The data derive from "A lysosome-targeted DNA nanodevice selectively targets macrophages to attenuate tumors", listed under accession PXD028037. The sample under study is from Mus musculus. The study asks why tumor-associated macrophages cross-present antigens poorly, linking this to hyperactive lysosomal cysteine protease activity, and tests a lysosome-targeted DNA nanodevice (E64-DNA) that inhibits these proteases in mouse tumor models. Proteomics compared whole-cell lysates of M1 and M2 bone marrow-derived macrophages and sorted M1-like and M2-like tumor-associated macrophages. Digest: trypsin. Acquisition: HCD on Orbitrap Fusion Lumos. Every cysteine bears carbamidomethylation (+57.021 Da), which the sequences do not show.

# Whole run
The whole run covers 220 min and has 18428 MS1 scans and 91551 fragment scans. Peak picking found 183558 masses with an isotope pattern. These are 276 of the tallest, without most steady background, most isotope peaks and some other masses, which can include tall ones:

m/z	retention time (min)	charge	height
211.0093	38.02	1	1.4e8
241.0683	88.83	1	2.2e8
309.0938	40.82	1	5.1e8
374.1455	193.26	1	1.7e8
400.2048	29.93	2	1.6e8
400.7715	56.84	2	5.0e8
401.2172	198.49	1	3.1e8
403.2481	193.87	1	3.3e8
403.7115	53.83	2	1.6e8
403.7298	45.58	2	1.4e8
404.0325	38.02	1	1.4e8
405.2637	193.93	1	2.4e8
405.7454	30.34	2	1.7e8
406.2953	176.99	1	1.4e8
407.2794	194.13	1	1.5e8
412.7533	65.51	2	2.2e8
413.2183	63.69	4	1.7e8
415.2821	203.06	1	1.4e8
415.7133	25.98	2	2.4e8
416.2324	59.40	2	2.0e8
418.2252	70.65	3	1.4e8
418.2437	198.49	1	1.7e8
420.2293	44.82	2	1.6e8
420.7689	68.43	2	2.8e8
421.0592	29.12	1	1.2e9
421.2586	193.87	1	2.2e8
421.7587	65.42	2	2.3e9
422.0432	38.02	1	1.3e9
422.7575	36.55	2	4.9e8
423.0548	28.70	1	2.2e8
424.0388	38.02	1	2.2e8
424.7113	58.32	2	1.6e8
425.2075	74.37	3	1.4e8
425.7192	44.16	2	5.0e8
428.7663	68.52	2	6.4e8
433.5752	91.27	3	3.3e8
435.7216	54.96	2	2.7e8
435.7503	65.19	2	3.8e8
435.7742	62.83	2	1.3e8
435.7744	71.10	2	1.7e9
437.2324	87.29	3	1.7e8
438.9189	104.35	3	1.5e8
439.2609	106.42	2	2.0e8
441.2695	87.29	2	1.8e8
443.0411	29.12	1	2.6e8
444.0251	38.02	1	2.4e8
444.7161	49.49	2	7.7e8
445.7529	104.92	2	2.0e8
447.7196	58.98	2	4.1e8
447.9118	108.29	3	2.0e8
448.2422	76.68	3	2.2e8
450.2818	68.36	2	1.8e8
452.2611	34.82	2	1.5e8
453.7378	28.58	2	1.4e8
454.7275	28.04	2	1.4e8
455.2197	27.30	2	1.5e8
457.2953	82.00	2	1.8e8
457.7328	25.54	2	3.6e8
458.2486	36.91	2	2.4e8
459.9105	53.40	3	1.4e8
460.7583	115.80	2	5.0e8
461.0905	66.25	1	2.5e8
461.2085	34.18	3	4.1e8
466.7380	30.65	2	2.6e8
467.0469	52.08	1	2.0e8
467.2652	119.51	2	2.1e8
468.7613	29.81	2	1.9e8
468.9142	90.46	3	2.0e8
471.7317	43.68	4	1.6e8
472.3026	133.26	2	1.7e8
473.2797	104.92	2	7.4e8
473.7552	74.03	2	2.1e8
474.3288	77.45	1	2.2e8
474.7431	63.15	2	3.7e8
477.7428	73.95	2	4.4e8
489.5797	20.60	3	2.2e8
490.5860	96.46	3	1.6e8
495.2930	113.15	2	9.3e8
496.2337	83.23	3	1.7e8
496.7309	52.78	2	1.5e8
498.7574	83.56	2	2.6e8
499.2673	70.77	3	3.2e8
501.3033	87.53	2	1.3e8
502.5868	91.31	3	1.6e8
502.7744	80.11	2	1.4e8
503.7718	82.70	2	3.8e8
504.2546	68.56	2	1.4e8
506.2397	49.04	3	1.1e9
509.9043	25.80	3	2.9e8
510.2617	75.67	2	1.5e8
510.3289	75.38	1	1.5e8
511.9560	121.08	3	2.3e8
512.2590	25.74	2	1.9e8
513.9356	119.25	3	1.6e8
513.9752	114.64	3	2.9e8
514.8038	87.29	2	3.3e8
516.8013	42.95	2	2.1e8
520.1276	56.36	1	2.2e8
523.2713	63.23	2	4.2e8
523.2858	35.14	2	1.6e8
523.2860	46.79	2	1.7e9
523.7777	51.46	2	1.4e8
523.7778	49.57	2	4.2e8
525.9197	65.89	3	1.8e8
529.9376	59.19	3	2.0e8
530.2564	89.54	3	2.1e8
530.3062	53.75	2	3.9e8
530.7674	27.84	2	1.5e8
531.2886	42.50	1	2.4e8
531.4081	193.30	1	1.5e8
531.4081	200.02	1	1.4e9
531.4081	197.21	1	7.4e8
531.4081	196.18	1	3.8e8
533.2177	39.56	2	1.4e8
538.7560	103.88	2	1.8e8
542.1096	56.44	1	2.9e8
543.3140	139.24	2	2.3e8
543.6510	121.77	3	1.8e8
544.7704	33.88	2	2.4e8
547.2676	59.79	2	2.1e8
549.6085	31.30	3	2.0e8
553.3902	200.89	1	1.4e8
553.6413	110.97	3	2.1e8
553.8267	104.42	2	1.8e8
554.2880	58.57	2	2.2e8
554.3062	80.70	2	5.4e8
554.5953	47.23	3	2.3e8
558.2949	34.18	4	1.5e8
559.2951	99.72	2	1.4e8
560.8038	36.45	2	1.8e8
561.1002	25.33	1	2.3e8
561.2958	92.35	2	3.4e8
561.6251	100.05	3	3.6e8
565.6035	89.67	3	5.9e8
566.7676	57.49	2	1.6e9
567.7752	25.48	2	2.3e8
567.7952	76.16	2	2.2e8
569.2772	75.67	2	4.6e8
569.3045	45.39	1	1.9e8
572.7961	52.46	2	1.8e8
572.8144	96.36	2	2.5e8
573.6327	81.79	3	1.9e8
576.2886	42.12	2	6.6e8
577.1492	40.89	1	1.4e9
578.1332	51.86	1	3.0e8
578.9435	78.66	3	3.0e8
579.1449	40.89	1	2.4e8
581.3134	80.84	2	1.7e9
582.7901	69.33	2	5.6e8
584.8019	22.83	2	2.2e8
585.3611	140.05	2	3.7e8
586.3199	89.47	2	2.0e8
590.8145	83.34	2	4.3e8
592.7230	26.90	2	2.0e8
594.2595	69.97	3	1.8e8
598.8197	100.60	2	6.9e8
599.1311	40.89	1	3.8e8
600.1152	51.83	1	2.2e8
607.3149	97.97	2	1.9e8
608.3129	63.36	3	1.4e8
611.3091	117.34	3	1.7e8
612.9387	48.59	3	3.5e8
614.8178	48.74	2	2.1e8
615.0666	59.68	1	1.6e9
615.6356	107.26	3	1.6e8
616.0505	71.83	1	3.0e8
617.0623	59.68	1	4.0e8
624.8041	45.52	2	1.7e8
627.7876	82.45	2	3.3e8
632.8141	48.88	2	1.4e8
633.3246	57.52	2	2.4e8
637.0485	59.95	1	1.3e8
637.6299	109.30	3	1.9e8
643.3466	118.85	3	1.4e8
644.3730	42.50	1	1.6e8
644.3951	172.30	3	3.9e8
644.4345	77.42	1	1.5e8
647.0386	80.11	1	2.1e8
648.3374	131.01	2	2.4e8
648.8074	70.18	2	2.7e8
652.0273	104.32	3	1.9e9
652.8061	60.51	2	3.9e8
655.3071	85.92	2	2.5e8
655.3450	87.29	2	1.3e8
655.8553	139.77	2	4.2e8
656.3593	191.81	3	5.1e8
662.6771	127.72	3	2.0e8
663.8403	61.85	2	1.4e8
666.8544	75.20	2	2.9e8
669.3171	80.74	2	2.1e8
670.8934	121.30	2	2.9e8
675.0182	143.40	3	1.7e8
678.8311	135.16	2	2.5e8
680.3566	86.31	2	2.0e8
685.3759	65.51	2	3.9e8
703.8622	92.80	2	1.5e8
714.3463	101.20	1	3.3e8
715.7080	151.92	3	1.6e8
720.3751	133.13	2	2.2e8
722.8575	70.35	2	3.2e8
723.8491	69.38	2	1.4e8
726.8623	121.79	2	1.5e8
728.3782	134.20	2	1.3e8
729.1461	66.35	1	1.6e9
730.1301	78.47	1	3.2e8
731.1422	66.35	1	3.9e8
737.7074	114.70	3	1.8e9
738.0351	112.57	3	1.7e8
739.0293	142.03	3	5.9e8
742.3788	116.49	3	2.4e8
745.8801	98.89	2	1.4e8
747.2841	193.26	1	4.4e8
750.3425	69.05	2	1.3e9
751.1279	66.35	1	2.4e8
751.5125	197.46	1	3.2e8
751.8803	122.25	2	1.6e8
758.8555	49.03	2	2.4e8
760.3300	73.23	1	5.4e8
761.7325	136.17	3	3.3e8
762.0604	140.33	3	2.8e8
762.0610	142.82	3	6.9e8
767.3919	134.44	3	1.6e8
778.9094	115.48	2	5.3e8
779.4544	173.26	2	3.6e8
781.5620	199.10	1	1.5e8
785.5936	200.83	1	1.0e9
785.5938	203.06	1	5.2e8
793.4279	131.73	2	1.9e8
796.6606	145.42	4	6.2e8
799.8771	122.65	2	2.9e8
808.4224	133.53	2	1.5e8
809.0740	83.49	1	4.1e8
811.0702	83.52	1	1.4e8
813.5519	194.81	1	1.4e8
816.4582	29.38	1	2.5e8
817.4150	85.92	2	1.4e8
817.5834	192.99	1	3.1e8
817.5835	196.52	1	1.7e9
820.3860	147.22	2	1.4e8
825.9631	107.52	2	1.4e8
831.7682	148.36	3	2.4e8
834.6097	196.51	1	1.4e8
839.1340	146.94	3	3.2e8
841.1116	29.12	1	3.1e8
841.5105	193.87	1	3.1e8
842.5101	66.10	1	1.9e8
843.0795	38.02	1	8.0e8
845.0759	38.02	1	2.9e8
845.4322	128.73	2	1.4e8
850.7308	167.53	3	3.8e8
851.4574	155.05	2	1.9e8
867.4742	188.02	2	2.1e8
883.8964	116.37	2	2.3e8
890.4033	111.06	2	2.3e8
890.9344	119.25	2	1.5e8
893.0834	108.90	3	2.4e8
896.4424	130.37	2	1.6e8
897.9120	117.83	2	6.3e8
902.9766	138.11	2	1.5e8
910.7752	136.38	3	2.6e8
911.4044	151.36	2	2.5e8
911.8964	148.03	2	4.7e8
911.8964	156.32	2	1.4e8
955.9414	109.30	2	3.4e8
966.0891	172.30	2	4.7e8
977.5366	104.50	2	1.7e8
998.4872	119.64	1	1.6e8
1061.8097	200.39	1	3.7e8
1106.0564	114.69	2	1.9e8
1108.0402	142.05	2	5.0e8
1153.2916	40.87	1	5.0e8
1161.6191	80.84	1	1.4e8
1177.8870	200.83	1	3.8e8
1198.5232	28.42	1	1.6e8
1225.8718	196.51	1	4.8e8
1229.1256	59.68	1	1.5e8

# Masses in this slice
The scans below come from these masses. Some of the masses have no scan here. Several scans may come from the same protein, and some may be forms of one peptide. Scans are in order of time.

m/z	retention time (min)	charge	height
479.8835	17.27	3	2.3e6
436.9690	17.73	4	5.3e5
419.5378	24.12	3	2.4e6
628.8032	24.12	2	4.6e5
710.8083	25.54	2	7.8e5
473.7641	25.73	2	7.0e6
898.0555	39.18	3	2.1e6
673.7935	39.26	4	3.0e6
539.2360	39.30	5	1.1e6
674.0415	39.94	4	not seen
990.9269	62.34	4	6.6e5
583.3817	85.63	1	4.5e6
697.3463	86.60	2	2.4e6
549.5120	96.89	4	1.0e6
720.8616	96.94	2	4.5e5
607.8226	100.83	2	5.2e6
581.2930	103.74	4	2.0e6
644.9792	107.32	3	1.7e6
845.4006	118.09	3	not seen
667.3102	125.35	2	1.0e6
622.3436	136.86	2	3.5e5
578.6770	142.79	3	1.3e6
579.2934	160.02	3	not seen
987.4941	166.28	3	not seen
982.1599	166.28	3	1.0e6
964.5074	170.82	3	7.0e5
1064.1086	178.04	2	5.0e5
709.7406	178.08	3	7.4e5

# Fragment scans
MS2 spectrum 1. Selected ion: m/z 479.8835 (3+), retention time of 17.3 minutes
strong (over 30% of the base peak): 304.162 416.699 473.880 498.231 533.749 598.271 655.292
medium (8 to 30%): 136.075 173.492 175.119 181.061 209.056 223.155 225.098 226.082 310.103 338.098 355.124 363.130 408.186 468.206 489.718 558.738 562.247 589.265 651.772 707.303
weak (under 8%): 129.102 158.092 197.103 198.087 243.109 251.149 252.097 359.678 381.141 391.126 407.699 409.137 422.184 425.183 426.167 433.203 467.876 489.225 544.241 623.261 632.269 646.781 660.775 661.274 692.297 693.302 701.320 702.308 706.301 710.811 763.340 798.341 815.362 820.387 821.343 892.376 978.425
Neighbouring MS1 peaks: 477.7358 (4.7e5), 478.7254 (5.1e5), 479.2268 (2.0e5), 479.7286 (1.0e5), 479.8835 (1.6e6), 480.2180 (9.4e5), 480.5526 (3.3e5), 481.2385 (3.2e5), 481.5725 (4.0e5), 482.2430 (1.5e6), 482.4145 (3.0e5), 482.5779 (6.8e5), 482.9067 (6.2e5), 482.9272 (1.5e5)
Sequence: QNEAYNREEER (99%)
Protein: Receptor-interacting serine/threonine-protein kinase 1 (Ripk1, Q60855)
Explained peaks:
175.12: y1
304.16: y2
433.20: y3
562.25: y4
359.68: y5^2+
416.70: y6^2+
498.23: y7^2+
533.75: y8^2+
598.27: y9^2+
655.29: y10^2+
243.11: b2
632.27: b10^2+
158.09: y1-NH3
544.24: y4-H2O
701.32: y5-NH3
815.36: y6-NH3
407.70: y6-H2O^2+
408.19: y6-NH3^2+
978.43: y7-NH3
489.23: y7-H2O^2+
489.72: y7-NH3^2+
589.27: y9-H2O^2+
646.78: y10-NH3^2+
225.10: b2-H2O
226.08: b2-NH3
355.12: b3-NH3
558.74: b9-H2O^2+
623.26: b10-H2O^2+
473.88: prec-H2O^3+
136.08: Imm-Y

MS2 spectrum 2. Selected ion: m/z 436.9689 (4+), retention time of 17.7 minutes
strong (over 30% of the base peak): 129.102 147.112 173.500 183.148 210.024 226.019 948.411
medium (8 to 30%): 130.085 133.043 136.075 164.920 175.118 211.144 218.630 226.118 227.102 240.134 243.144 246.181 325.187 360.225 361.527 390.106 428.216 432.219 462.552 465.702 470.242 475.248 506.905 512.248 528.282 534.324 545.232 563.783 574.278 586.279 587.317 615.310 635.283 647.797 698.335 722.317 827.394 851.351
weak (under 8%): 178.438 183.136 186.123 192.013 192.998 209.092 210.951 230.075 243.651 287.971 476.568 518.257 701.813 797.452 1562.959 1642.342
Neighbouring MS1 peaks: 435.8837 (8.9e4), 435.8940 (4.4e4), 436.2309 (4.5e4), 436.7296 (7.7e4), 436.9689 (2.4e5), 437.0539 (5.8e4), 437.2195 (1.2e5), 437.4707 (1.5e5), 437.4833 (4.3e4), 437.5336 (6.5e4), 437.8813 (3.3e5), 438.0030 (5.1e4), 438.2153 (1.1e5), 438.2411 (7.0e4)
Sequence: PINKSEKPESCDNVK (99%)
Protein: Kinesin-like protein KIF3A (Kif3a, P28741)
Explained peaks:
147.11: y1
246.18: y2
360.23: y3
475.25: y4
635.28: y5
722.32: y6
851.35: y7
948.41: y8
512.25: y13^3+
211.14: b2
325.19: b3
797.45: b7
462.55: b12^3+
129.10: y1-H2O
130.09: y1-NH3
465.70: y8-H2O^2+
218.63: b4-NH3^2+
183.15: a2
390.11: int. CDN
133.04: Imm-C(cam)

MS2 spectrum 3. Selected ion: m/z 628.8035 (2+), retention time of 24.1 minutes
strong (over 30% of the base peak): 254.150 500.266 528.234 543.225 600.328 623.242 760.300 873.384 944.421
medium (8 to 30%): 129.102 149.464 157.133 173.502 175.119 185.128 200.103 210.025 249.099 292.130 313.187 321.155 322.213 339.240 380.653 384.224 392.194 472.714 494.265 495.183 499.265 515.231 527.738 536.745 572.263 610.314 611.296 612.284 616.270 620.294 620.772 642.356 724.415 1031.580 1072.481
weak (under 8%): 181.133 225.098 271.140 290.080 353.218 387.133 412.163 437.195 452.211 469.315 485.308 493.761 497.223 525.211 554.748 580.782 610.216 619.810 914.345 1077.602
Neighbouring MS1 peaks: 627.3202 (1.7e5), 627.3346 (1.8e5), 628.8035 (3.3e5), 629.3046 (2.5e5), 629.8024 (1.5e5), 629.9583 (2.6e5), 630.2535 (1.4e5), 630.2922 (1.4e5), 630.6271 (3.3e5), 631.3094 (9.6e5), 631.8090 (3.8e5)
Sequence: LAQALHQCCR (99%)
Protein: Receptor-interacting serine/threonine-protein kinase 1 (Ripk1, Q60855)
Explained peaks:
175.12: y1
495.18: y3
623.24: y4
760.30: y5
380.65: y5^2+
873.38: y6
437.20: y6^2+
944.42: y7
472.71: y7^2+
1072.48: y8
536.75: y8^2+
572.26: y9^2+
185.13: b2
313.19: b3
384.22: b4
528.23: y8-NH3^2+
157.13: a2
620.29: prec-NH3^2+
271.14: int. AQA

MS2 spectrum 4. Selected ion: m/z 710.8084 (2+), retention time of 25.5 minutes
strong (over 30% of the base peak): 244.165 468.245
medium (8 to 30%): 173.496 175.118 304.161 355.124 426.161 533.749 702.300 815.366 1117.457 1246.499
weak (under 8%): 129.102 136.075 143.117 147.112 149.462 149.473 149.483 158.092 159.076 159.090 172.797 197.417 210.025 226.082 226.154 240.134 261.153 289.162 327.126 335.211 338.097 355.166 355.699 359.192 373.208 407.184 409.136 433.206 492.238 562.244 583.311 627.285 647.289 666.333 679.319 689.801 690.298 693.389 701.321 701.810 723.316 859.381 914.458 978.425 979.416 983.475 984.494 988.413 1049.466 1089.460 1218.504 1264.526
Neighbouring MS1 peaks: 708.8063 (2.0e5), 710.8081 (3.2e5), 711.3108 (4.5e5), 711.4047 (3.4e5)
Compared with scan 1, this peptide measures about 17.03 Da lighter. The peaks in common include scan 1's y1, y2, y3, y4 and y8^2+. Shifted by that mass: scan 1's b2 to 226.08.
Sequence: (-17.03)-QNEAYNREEER (99%)
Protein: Receptor-interacting serine/threonine-protein kinase 1 (Ripk1, Q60855)
Explained peaks:
175.12: y1
304.16: y2
433.21: y3
562.24: y4
533.75: y8^2+
226.08: b2
355.12: b3
426.16: b4
988.41: b8
1117.46: b9
1246.50: b10
158.09: y1-NH3
701.32: y5-NH3
815.37: y6-NH3
978.43: y7-NH3
1049.47: y8-NH3
338.10: b3-NH3
409.14: b4-NH3
327.13: a3
1089.46: a9
1218.50: a10
701.81: prec-H2O^2+
702.30: prec-NH3^2+
136.08: Imm-Y

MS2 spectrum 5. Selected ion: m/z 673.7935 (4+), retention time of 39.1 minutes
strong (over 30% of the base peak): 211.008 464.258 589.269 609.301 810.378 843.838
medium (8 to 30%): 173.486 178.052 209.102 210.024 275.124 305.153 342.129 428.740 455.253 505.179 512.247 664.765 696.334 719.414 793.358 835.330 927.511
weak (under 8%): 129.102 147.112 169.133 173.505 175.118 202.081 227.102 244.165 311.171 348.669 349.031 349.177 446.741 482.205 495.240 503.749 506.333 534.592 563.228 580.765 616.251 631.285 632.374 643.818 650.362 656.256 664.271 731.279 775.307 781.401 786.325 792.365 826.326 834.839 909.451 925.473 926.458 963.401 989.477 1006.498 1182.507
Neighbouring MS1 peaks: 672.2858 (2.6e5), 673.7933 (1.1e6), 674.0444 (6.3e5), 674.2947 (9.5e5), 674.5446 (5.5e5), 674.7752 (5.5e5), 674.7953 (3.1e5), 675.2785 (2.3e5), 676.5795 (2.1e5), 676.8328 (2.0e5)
Sequence: HHDDPEKEQDNPEDPVNSPYSSR (99%)
Protein: Glucose-6-phosphate exchanger SLC37A2 (Slc37a2, Q9WU81)
Explained peaks:
175.12: y1
349.18: y3
512.25: y4
609.30: y5
305.15: y5^2+
696.33: y6
348.67: y6^2+
810.38: y7
909.45: y8
1006.50: y9
503.75: y9^2+
275.12: b2
505.18: b4
731.28: b6
616.25: b10^2+
786.33: b13^2+
843.84: b14^2+
792.37: y7-H2O
793.36: y7-NH3
989.48: y9-NH3
495.24: y9-NH3^2+
664.27: b11-H2O^2+
664.77: b11-NH3^2+
834.84: b14-H2O^2+
835.33: b14-NH3^2+
202.08: int. NS
227.10: int. PE
311.17: int. PVN
342.13: int. DPE

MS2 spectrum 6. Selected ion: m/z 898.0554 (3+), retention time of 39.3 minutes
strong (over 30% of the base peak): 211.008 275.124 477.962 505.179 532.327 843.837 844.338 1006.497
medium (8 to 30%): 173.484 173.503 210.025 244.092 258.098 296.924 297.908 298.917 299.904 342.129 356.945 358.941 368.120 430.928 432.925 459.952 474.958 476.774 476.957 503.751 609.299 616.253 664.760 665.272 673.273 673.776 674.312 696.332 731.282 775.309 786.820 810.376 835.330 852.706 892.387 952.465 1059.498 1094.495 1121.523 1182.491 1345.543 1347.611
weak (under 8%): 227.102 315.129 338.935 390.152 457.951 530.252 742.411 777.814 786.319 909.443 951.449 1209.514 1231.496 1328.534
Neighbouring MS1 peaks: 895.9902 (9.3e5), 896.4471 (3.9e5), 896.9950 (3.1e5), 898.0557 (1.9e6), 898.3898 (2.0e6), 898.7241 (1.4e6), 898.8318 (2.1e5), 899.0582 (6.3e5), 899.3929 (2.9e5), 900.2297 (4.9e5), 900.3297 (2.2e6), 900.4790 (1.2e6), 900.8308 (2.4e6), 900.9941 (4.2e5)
The same neutral mass as scan 5, in a different charge state and at about the same time. The peaks in common include that scan's b13^2+, b14^2+, y5, y6, y7, y8, y9 and y9^2+.
Sequence: HHDDPEKEQDNPEDPVNSPYSSR (99%)
Protein: Glucose-6-phosphate exchanger SLC37A2 (Slc37a2, Q9WU81)
Explained peaks:
609.30: y5
696.33: y6
810.38: y7
909.44: y8
1006.50: y9
503.75: y9^2+
1121.52: y10
1347.61: y12
674.31: y12^2+
1094.50: y19^2+
1209.51: y21^2+
275.12: b2
390.15: b3
505.18: b4
1231.50: b10
616.25: b10^2+
1345.54: b11
673.27: b11^2+
786.32: b13^2+
843.84: b14^2+
664.76: b11-NH3^2+
777.81: b13-NH3^2+
835.33: b14-NH3^2+
892.39: prec-NH3^3+
227.10: int. PE
244.09: int. QD
342.13: int. DPE
368.12: int. HDD
673.78: b11^2+ M+1
786.82: b13^2+ M+1
844.34: b14^2+ M+1

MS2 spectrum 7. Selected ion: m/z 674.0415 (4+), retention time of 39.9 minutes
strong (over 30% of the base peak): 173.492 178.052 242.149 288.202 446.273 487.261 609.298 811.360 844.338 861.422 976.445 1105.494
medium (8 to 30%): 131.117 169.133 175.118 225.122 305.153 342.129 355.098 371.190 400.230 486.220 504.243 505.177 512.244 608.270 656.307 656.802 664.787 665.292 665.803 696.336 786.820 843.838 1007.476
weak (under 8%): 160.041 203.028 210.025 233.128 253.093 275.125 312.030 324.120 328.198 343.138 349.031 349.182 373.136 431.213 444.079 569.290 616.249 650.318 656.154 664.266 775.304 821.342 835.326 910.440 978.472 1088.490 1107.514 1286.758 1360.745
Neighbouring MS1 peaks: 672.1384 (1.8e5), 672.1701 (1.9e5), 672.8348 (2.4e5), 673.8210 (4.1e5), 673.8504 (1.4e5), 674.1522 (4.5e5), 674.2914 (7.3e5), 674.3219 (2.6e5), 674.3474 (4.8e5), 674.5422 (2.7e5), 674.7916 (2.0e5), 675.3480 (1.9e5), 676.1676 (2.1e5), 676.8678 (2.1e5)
Compared with scan 5, this peptide measures about 0.99 Da heavier. The peaks in common include scan 5's b10^2+, b14^2+, y1, y3, y4, y5, y5^2+ and y6. Shifted by that mass, divided by the ion's charge: scan 5's y7 to 811.36, y9 to 1007.48, y9^2+ to 504.24.
Sequence: HHDDPEKEQDNPEDPVN(+0.98)SPYSSR (99%)
Protein: Glucose-6-phosphate exchanger SLC37A2 (Slc37a2, Q9WU81)
Explained peaks:
175.12: y1
349.18: y3
512.24: y4
609.30: y5
305.15: y5^2+
696.34: y6
811.36: y7
1007.48: y9
504.24: y9^2+
275.13: b2
505.18: b4
253.09: b4^2+
616.25: b10^2+
843.84: b14^2+
1105.49: y10-NH3
665.80: y12-H2O^2+
664.27: b11-H2O^2+
835.33: b14-NH3^2+
324.12: int. DPE-H2O
342.13: int. DPE
373.14: int. EQD
844.34: b14^2+ M+1

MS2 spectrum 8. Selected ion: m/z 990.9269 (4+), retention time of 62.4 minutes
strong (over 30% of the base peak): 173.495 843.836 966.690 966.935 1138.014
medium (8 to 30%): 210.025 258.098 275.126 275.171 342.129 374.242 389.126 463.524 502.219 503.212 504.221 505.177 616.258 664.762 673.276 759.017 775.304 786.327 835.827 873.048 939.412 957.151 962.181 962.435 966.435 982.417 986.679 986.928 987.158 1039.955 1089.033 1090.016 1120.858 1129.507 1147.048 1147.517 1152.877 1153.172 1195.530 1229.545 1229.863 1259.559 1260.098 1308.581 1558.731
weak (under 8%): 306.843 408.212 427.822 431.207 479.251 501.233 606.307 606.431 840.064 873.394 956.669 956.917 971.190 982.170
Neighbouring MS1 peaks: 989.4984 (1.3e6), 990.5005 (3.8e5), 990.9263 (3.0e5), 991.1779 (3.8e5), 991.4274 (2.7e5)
Against scan 5, the neutral mass is about 1268.53 Da heavier. Shared peaks include that scan's b2, b4, b10^2+, b13^2+ and b14^2+. Shifted by that mass, divided by the ion's charge: that scan's y5^2+ to 939.41 (y17^2+ here), y9^2+ to 1138.01 (y21^2+ here).
Sequence: HHDDPEKEQDNPEDPVNSPY(+79.97)SSRESNVDIAASSSK (75%)
Protein: Glucose-6-phosphate exchanger SLC37A2 (Slc37a2, Q9WU81), if the peptide is right
Explained peaks:
408.21: y4
479.25: y5
939.41: y17^2+
1039.96: y19^2+
1138.01: y21^2+
759.02: y21^3+
1195.53: y22^2+
1308.58: y24^2+
1229.55: y33^3+
956.67: y34^4+
275.13: b2
505.18: b4
616.26: b10^2+
673.28: b11^2+
786.33: b13^2+
843.84: b14^2+
1129.51: y21-NH3^2+
664.76: b11-NH3^2+
966.44: prec-H3PO4^4+
986.68: prec-NH3^4+
342.13: int. DPE
501.23: int. KEQD
956.92: y34^4+ M+1
966.69: prec-H3PO4^4+ M+1
966.94: prec-H3PO4^4+ M+2
986.93: prec-NH3^4+ M+1

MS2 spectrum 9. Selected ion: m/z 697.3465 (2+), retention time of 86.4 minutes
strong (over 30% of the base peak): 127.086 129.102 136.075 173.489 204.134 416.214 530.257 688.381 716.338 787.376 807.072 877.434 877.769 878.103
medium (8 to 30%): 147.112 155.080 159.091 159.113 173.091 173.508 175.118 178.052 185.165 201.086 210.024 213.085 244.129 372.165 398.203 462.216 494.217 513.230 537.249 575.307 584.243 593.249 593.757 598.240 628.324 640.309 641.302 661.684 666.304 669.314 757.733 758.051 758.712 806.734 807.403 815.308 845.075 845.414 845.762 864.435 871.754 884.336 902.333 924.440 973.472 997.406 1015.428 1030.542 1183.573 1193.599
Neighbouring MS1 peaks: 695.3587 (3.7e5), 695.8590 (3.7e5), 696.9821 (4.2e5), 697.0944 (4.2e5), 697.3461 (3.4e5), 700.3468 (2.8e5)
Sequence: AEYNEVLLEEGK (90%)
Protein: Receptor-interacting serine/threonine-protein kinase 1 (Ripk1, Q60855)
Explained peaks:
147.11: y1
204.13: y2
462.22: y4
575.31: y5
688.38: y6
1030.54: y9
1193.60: y10
201.09: b2
129.10: y1-H2O
173.09: a2
136.08: Imm-Y
Looks chimeric with: MSQSHEDSLTSVAWNPDGK (3+), giving y4 416.21, y5 530.26, y6 716.34, y9 973.47

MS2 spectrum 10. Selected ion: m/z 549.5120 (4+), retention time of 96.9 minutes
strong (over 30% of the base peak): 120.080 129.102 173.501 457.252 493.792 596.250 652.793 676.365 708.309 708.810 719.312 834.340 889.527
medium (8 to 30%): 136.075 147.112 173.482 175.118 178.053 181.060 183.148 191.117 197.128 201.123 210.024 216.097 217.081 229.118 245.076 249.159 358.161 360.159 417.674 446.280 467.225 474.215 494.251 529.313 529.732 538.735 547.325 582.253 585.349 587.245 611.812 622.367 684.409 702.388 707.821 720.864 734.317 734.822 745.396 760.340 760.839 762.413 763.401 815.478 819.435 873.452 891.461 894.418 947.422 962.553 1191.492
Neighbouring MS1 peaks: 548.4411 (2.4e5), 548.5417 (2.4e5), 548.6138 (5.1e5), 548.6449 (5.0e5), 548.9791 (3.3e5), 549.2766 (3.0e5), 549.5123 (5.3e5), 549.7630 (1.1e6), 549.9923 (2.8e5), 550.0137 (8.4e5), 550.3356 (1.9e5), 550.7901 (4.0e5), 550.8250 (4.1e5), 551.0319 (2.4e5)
Sequence: KLGFTESQIDEIDHDYER (99%)
Protein: Receptor-interacting serine/threonine-protein kinase 1 (Ripk1, Q60855)
Explained peaks:
175.12: y1
467.23: y3
582.25: y4
719.31: y5
360.16: y5^2+
834.34: y6
417.67: y6^2+
947.42: y7
474.22: y7^2+
538.74: y8^2+
1191.49: y9
596.25: y9^2+
652.79: y10^2+
760.34: y12^2+
446.28: b4
547.33: b5
676.37: b6
763.40: b7
891.46: b8
529.73: y8-H2O^2+
587.25: y9-H2O^2+
707.82: y11-H2O^2+
708.31: y11-NH3^2+
529.31: b5-H2O
745.40: b7-H2O
873.45: b8-H2O
201.12: int. ID-CO
216.10: int. SQ
217.08: int. ES
229.12: int. ID
245.08: int. DE
358.16: int. IDE
120.08: Imm-F
136.08: Imm-Y
708.81: y11-NH3^2+ M+1
760.84: y12^2+ M+1

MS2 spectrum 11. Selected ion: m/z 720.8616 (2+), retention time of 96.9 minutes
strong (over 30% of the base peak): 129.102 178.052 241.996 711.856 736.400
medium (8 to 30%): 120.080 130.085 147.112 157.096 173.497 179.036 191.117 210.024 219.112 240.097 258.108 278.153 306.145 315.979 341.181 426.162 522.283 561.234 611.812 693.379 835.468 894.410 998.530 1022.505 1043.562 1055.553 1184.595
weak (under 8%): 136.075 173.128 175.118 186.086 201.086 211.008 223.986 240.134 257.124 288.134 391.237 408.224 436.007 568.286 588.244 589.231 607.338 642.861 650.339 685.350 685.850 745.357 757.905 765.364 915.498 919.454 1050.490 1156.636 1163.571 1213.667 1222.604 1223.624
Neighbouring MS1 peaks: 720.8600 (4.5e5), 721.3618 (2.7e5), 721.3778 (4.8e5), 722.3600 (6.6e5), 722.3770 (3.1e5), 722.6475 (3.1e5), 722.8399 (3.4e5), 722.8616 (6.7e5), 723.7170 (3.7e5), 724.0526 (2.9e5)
Sequence: QGAEGYVPTSYLR (98%)
Protein: Cdc42-interacting protein 4 (Trip10, Q8CJ53)
Explained peaks:
175.12: y1
736.40: y6
835.47: y7
998.53: y8
1055.55: y9
1184.60: y10
186.09: b2
257.12: b3
240.10: b3-NH3
426.16: b5-NH3
588.24: b6-H2O
589.23: b6-NH3
711.86: prec-H2O^2+
258.11: int. GAE
136.08: Imm-Y
Looks chimeric with: AFSLKEDQMLMK (2+), giving y1 147.11, b2 219.11, y2 278.15, b3 306.15, y3 391.24, y5 650.34, y6 765.36, y7 894.41, b8 919.45, y8 1022.51, b9 1050.49, b10 1163.57

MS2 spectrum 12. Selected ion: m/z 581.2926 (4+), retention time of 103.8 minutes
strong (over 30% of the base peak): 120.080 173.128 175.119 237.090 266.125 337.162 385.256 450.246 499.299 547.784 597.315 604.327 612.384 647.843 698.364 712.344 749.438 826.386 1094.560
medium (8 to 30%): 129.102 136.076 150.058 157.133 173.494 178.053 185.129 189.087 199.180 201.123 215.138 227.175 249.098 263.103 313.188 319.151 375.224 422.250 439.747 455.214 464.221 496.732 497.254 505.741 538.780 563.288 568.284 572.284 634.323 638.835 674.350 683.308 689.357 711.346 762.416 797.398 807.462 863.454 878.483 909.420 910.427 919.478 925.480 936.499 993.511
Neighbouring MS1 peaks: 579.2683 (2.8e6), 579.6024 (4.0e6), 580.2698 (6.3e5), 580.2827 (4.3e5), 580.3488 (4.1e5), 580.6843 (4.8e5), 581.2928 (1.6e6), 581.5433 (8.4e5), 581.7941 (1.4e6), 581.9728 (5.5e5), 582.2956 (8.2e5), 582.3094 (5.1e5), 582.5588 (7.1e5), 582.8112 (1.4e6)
Sequence: HQAIFDNTTSLTDEHLNPIR (99%)
Protein: Receptor-interacting serine/threonine-protein kinase 1 (Ripk1, Q60855)
Explained peaks:
175.12: y1
385.26: y3
499.30: y4
612.38: y5
749.44: y6
375.22: y6^2+
878.48: y7
439.75: y7^2+
993.51: y8
1094.56: y9
547.78: y9^2+
604.33: y10^2+
647.84: y11^2+
698.36: y12^2+
497.25: y17^4+
266.13: b2
337.16: b3
450.25: b4
597.32: b5
712.34: b6
826.39: b7
464.22: b8^2+
538.78: y9-H2O^2+
638.84: y11-H2O^2+
689.36: y12-H2O^2+
797.40: y14-NH3^2+
249.10: b2-NH3
319.15: b3-H2O
909.42: b8-H2O
455.21: b8-H2O^2+
505.74: b9-H2O^2+
422.25: a4
157.13: int. AI-CO
173.13: int. SL-CO
185.13: int. AI
189.09: int. TS
201.12: int. SL
215.14: int. LT
263.10: int. FD
313.19: int. QAI
120.08: Imm-F
910.43: b8-H2O M+1

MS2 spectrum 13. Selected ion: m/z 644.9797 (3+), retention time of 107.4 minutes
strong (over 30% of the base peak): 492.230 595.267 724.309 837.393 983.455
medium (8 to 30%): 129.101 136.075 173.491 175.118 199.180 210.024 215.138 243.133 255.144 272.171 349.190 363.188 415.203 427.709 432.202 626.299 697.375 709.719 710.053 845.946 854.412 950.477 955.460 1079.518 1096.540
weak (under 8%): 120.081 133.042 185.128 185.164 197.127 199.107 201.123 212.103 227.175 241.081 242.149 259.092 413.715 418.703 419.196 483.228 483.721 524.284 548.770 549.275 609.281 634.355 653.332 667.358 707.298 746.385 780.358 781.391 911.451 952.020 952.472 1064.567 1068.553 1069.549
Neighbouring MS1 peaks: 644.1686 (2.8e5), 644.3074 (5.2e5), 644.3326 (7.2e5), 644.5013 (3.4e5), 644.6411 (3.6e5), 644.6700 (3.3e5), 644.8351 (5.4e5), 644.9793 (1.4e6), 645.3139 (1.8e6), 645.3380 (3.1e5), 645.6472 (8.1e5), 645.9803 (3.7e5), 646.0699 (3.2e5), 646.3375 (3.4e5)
Sequence: SGNRPNVEEILEYCPR (99%)
Protein: Receptor-interacting serine/threonine-protein kinase 1 (Ripk1, Q60855)
Explained peaks:
175.12: y1
272.17: y2
432.20: y3
595.27: y4
724.31: y5
837.39: y6
419.20: y6^2+
950.48: y7
1079.52: y8
415.20: b4
626.30: b6
363.19: b7^2+
854.41: b8
427.71: b8^2+
983.46: b9
492.23: b9^2+
1096.54: b10
548.77: b10^2+
255.14: y2-NH3
609.28: b6-NH3
418.70: b8-H2O^2+
483.23: b9-H2O^2+
483.72: b9-NH3^2+
955.46: a9
199.18: int. IL-CO
212.10: int. PN
215.14: int. EI-CO
227.18: int. IL
241.08: int. EE-H2O
243.13: int. EI
259.09: int. EE
133.04: Imm-C(cam)
136.08: Imm-Y
549.28: b10^2+ M+1

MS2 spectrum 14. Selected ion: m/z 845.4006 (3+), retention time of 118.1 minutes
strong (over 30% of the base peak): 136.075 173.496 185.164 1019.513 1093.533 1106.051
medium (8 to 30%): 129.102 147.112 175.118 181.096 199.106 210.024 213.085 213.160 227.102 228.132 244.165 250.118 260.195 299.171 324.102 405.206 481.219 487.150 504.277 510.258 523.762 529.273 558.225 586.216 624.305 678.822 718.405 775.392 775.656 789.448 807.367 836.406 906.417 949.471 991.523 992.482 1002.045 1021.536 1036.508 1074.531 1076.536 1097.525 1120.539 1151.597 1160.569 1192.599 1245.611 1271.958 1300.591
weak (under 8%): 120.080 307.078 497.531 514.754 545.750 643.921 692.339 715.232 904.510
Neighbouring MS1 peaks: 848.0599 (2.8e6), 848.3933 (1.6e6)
Sequence: YCPPCHVSVELVGSCATLVTER (90%)
Protein: Exopolyphosphatase PRUNE1 (Prune1, Q8BIW1)
Explained peaks:
175.12: y1
405.21: y3
504.28: y4
718.41: y6
789.45: y7
949.47: y8
1036.51: y9
1093.53: y10
1192.60: y11
1106.05: y20^2+
324.10: b2
1097.53: y20-NH3^2+
136.08: Imm-Y
Looks chimeric with: VIPSQEHLDGPLPEPFSNGEIQK (3+), giving y1 147.11, b2 213.16, y7 775.39, b9 1019.51, b10 1076.54, y11 1245.61

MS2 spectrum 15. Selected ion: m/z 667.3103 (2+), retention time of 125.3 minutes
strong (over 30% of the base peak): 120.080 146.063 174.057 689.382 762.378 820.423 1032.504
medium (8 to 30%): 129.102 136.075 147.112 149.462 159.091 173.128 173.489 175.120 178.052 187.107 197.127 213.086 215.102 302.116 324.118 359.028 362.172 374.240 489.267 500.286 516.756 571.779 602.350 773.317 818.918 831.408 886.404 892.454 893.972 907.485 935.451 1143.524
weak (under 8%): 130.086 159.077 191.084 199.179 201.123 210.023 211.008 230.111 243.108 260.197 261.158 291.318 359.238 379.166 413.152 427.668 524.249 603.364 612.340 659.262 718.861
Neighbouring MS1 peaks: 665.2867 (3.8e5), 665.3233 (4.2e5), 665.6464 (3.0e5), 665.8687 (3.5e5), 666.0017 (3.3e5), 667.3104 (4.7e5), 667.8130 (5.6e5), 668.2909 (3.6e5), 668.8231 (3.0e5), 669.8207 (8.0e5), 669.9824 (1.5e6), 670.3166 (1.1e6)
Sequence: (+42.01)-MQPDMSLDNIK (99%)
Protein: Receptor-interacting serine/threonine-protein kinase 1 (Ripk1, Q60855)
Explained peaks:
147.11: y1
260.20: y2
374.24: y3
489.27: y4
602.35: y5
689.38: y6
820.42: y7
935.45: y8
1032.50: y9
516.76: y9^2+
174.06: b1
302.12: b2
129.10: y1-H2O
130.09: y1-NH3
571.78: y10-H2O^2+
146.06: a1
173.13: int. SL-CO
201.12: int. SL
213.09: int. PD

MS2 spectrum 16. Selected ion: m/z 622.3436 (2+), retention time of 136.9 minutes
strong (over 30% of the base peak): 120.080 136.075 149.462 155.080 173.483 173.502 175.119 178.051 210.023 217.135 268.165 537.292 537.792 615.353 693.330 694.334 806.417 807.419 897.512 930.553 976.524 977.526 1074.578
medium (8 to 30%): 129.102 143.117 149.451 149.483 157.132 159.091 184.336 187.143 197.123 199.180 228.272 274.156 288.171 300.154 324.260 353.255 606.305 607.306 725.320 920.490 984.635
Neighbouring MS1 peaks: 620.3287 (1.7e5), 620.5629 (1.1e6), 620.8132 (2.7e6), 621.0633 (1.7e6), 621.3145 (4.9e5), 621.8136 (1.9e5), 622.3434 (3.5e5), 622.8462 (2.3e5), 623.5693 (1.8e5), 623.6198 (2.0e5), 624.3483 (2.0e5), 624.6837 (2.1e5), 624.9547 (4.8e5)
Sequence: GLPGLLSSSWAR (99%)
Protein: Uncharacterized protein KIAA2013 (Kiaa2013, Q91X21)
Explained peaks:
175.12: y1
606.31: y5
693.33: y6
806.42: y7
976.52: y9
537.29: y10^2+
268.17: b3
143.12: a2
159.09: Imm-W

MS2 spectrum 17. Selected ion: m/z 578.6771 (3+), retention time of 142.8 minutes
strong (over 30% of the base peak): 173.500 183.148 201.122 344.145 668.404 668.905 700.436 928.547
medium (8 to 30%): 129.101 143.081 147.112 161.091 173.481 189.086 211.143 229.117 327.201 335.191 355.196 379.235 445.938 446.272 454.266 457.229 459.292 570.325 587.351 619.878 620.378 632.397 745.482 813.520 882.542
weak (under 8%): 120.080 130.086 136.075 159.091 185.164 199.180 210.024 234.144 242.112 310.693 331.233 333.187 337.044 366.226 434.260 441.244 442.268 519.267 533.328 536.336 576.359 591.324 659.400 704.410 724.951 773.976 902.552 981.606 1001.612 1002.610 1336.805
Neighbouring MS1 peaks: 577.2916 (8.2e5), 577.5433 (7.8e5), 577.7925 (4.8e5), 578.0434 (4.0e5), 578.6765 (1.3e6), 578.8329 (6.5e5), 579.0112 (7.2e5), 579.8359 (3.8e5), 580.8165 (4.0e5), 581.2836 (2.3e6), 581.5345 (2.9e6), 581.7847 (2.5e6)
Sequence: STPLPSGLVHLVVVTSK (99%)
Protein: Uncharacterized protein KIAA2013 (Kiaa2013, Q91X21)
Explained peaks:
147.11: y1
234.14: y2
335.19: y3
434.26: y4
533.33: y5
632.40: y6
745.48: y7
882.54: y8
981.61: y9
576.36: y11^2+
619.88: y12^2+
668.40: y13^2+
724.95: y14^2+
189.09: b2
129.10: y1-H2O
130.09: y1-NH3
659.40: y13-H2O^2+
161.09: a2
242.11: int. PSG
355.20: int. LPSG
454.27: int. PSGLV
591.32: int. PSGLVH
620.38: y12^2+ M+1
668.91: y13^2+ M+1

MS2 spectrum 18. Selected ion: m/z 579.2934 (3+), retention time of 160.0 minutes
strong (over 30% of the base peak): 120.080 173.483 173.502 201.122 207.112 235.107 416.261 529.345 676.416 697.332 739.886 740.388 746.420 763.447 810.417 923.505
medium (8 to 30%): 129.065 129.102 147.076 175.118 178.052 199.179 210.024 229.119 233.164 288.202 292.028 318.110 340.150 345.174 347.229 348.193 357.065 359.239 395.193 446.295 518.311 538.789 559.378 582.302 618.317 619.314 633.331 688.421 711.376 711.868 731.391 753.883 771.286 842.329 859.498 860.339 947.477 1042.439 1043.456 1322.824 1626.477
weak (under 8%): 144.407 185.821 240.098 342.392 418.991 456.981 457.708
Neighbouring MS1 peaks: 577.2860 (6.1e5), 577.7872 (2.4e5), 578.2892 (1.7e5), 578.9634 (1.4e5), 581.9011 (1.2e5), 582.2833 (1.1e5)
Sequence: EQGPEPEAISFLGALR plus a sodium ion in place of a proton (+21.982 Da), site not determined (90%)
Protein: Glucose-6-phosphate exchanger SLC37A2 (Slc37a2, Q9WU81)
Explained peaks:
175.12: y1
288.20: y2
359.24: y3
416.26: y4
529.35: y5
676.42: y6
763.45: y7
711.38: y13^2+
739.89: y14^2+
860.34: b8
746.42: y7-NH3
859.50: y8-NH3
240.10: b2-H2O
771.29: b7-H2O
842.33: b8-H2O
1042.44: b10-H2O
348.19: int. ISF
120.08: Imm-F
740.39: y14^2+ M+1

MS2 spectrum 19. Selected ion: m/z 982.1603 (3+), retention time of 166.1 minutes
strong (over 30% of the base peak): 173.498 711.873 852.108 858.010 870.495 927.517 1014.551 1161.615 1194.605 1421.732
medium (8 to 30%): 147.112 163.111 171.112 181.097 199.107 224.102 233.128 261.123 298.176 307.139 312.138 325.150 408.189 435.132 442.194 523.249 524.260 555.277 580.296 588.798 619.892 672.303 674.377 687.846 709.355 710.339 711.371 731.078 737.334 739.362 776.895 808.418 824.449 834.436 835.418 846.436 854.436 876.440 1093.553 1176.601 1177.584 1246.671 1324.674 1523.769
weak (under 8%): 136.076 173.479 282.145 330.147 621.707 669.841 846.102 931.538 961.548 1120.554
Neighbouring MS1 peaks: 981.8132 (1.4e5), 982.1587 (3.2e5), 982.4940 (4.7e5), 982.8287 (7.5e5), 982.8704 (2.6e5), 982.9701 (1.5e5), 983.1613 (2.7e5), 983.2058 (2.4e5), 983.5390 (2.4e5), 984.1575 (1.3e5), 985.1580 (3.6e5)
Sequence: TPVPETNIPGSTPTMPYFSGPVADDLIK (99%)
Protein: Receptor-interacting serine/threonine-protein kinase 1 (Ripk1, Q60855)
Explained peaks:
147.11: y1
674.38: y6
870.50: y8
927.52: y9
1014.55: y10
1161.62: y11
1324.67: y12
1421.73: y13
711.37: y13^2+
776.90: y14^2+
199.11: b2
298.18: b3
739.36: b7
1093.55: b11
1194.61: b12
181.10: b2-H2O
834.44: b8-H2O
835.42: b8-NH3
1176.60: b12-H2O
1177.58: b12-NH3
171.11: a2
233.13: int. PY-CO
261.12: int. PY
312.14: int. PTM-H2O
330.15: int. PTM
408.19: int. PYF
442.19: int. PETN
555.28: int. PETNI
737.33: int. PTMPYF
136.08: Imm-Y
711.87: y13^2+ M+1

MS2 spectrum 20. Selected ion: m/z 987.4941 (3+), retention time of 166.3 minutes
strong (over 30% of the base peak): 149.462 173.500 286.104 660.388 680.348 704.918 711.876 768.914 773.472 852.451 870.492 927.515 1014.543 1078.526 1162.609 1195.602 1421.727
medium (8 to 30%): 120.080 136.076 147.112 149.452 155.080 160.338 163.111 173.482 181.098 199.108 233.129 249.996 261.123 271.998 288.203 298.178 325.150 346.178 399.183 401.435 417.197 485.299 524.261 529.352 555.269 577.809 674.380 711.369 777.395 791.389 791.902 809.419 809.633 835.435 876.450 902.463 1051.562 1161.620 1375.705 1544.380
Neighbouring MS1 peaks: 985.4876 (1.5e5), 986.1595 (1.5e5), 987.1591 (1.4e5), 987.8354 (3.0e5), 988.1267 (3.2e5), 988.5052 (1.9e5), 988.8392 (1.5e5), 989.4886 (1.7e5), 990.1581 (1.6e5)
Against scan 19, the neutral mass is about 16.00 Da heavier. The peaks in common include scan 19's y1, y6, y8, y9, y10, y11, y13 and y13^2+.
Sequence: TPVPETNIPGSTPTM(+15.99)PYFSGPVADDLIK (90%)
Protein: Receptor-interacting serine/threonine-protein kinase 1 (Ripk1, Q60855)
Explained peaks:
147.11: y1
674.38: y6
870.49: y8
927.52: y9
1014.54: y10
1161.62: y11
1421.73: y13
711.37: y13^2+
199.11: b2
298.18: b3
524.26: b5
852.45: b8
181.10: b2-H2O
835.44: b8-NH3
120.08: Imm-F
136.08: Imm-Y
711.88: y13^2+ M+1

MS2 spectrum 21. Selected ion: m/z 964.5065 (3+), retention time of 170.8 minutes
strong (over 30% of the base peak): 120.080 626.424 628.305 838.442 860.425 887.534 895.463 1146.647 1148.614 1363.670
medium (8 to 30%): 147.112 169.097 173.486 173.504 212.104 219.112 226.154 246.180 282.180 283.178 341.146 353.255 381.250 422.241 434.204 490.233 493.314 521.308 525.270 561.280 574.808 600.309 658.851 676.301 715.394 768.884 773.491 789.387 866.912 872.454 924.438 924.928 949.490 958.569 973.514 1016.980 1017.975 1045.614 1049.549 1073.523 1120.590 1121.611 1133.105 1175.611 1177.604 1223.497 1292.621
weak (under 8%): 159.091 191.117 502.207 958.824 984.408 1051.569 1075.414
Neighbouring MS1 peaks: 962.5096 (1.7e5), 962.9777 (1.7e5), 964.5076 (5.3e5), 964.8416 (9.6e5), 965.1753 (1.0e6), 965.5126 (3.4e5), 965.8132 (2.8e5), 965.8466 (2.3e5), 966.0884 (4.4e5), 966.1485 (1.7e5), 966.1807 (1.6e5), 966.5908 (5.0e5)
Sequence: DRGEAVPLGPGVPALVAN(+0.98)GFLALDASNNR (99%)
Protein: Uncharacterized protein KIAA2013 (Kiaa2013, Q91X21)
Explained peaks:
490.23: y4
561.28: y5
676.30: y6
789.39: y7
860.43: y8
973.51: y9
1120.59: y10
1177.60: y11
1292.62: y12
1363.67: y13
872.45: y17^2+
628.31: b6
838.44: b8
895.46: b9
1049.55: b11
525.27: b11^2+
1148.61: b12
574.81: b12^2+
658.85: b14^2+
715.39: b15^2+
600.31: a6
958.82: prec-NH3^3+
169.10: int. PA
212.10: int. GPG
282.18: int. PAL
381.25: int. AVPL
422.24: int. PLGPG
521.31: int. PLGPGV
120.08: Imm-F

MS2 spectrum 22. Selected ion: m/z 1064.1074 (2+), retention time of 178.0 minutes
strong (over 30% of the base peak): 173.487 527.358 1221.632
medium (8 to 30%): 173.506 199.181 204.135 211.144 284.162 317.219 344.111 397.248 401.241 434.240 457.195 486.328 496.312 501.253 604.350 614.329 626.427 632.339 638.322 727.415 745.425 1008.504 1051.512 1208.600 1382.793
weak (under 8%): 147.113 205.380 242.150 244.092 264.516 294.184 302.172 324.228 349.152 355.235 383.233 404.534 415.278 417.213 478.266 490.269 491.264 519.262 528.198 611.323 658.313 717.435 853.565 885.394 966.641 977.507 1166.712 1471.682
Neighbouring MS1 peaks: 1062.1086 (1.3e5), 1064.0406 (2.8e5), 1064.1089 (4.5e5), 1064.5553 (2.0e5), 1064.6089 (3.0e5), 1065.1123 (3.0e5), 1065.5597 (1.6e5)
Sequence: LGAGYGLLSEAELQVVPIIGK (99%)
Protein: Cdc42-interacting protein 4 (Trip10, Q8CJ53)
Explained peaks:
147.11: y1
204.14: y2
317.22: y3
527.36: y5
626.43: y6
853.57: y8
966.64: y9
1166.71: y11
1382.79: y13
242.15: b3
519.26: b6
632.34: b7
745.43: b8
501.25: b6-H2O
614.33: b7-H2O
727.42: b8-H2O
491.26: a6
604.35: a7
717.44: a8
324.23: int. PII
349.15: int. GAGY

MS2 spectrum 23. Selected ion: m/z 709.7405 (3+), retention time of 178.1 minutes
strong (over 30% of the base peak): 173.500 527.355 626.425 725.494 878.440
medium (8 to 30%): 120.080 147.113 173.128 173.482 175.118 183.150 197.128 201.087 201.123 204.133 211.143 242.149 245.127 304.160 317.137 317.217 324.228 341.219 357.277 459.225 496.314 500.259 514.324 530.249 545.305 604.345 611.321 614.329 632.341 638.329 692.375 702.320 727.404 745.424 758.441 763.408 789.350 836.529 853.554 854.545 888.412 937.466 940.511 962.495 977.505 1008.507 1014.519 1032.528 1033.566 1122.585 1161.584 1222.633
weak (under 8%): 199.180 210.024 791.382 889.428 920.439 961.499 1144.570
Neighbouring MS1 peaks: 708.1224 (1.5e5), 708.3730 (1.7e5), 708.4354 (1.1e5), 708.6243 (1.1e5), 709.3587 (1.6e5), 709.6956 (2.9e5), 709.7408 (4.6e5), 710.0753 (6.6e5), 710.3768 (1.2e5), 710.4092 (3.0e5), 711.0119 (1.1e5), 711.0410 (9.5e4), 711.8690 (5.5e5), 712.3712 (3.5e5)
The same neutral mass as scan 22, at another charge and at about the same time. Recurring here: that scan's b7, b8, y1, y2, y3, y5, y6 and y8.
Sequence: LGAGYGLLSEAELQVVPIIGK (99%)
Protein: Cdc42-interacting protein 4 (Trip10, Q8CJ53)
Explained peaks:
147.11: y1
204.13: y2
317.22: y3
527.36: y5
626.43: y6
725.49: y7
853.55: y8
242.15: b3
632.34: b7
745.42: b8
961.50: b10
1032.53: b11
1161.58: b12
836.53: y8-NH3
614.33: b7-H2O
727.40: b8-H2O
1014.52: b11-H2O
604.35: a7
324.23: int. PII
341.22: int. LQV
962.50: b10 M+1

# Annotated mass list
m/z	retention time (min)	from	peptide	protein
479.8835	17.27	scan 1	QNEAYNREEER	Ripk1
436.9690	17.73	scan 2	PINKSEKPESCDNVK	Kif3a
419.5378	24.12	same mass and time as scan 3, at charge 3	LAQALHQCCR	Ripk1
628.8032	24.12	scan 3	LAQALHQCCR	Ripk1
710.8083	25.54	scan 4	(-17.03)-QNEAYNREEER	Ripk1
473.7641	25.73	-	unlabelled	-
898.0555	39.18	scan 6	HHDDPEKEQDNPEDPVNSPYSSR	Slc37a2
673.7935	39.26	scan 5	HHDDPEKEQDNPEDPVNSPYSSR	Slc37a2
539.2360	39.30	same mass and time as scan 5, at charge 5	HHDDPEKEQDNPEDPVNSPYSSR	Slc37a2
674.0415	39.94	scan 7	HHDDPEKEQDNPEDPVN(+0.98)SPYSSR	Slc37a2
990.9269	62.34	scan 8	HHDDPEKEQDNPEDPVNSPY(+79.97)SSRESNVDIAASSSK (uncertain)	Slc37a2, if the peptide is right
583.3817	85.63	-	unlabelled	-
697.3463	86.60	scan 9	AEYNEVLLEEGK	Ripk1
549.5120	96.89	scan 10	KLGFTESQIDEIDHDYER	Ripk1
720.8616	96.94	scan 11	QGAEGYVPTSYLR	Trip10
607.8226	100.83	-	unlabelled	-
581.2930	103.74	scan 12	HQAIFDNTTSLTDEHLNPIR	Ripk1
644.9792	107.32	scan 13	SGNRPNVEEILEYCPR	Ripk1
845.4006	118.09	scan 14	YCPPCHVSVELVGSCATLVTER	Prune1
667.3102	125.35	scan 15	(+42.01)-MQPDMSLDNIK	Ripk1
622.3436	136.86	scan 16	GLPGLLSSSWAR	Kiaa2013
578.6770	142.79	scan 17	STPLPSGLVHLVVVTSK	Kiaa2013
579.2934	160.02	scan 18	EQGPEPEAISFLGALR and a sodium ion in place of a proton (+21.982 Da), position not fixed by the fragments	Slc37a2
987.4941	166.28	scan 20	TPVPETNIPGSTPTM(+15.99)PYFSGPVADDLIK	Ripk1
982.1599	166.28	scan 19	TPVPETNIPGSTPTMPYFSGPVADDLIK	Ripk1
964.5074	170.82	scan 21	DRGEAVPLGPGVPALVAN(+0.98)GFLALDASNNR	Kiaa2013
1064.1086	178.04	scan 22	LGAGYGLLSEAELQVVPIIGK	Trip10
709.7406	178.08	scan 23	LGAGYGLLSEAELQVVPIIGK	Trip10

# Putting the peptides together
- Scans 1, 3, 4, 9, 10, 12, 13, 15, 19 and 20: 8 peptides of Receptor-interacting serine/threonine-protein kinase 1 (Ripk1, Q60855). These scans cover residues 1-11, 54-65, 244-259, 400-410, 492-519, 557-576, 589-606 and 634-643 of its 656 residues.
- Scans 5, 6, 7 and 18: 2 peptides of Glucose-6-phosphate exchanger SLC37A2 (Slc37a2, Q9WU81). These scans cover residues 243-265 and 278-293 of its 501 residues. Scan 8 may belong here too.
- Scans 11, 22 and 23: 2 peptides of Cdc42-interacting protein 4 (Trip10, Q8CJ53). These scans cover residues 227-247 and 587-599 of its 603 residues.
- Scans 16, 17 and 21: 3 peptides of Uncharacterized protein KIAA2013 (Kiaa2013, Q91X21). These scans cover residues 9-20, 78-106 and 251-267 of its 634 residues.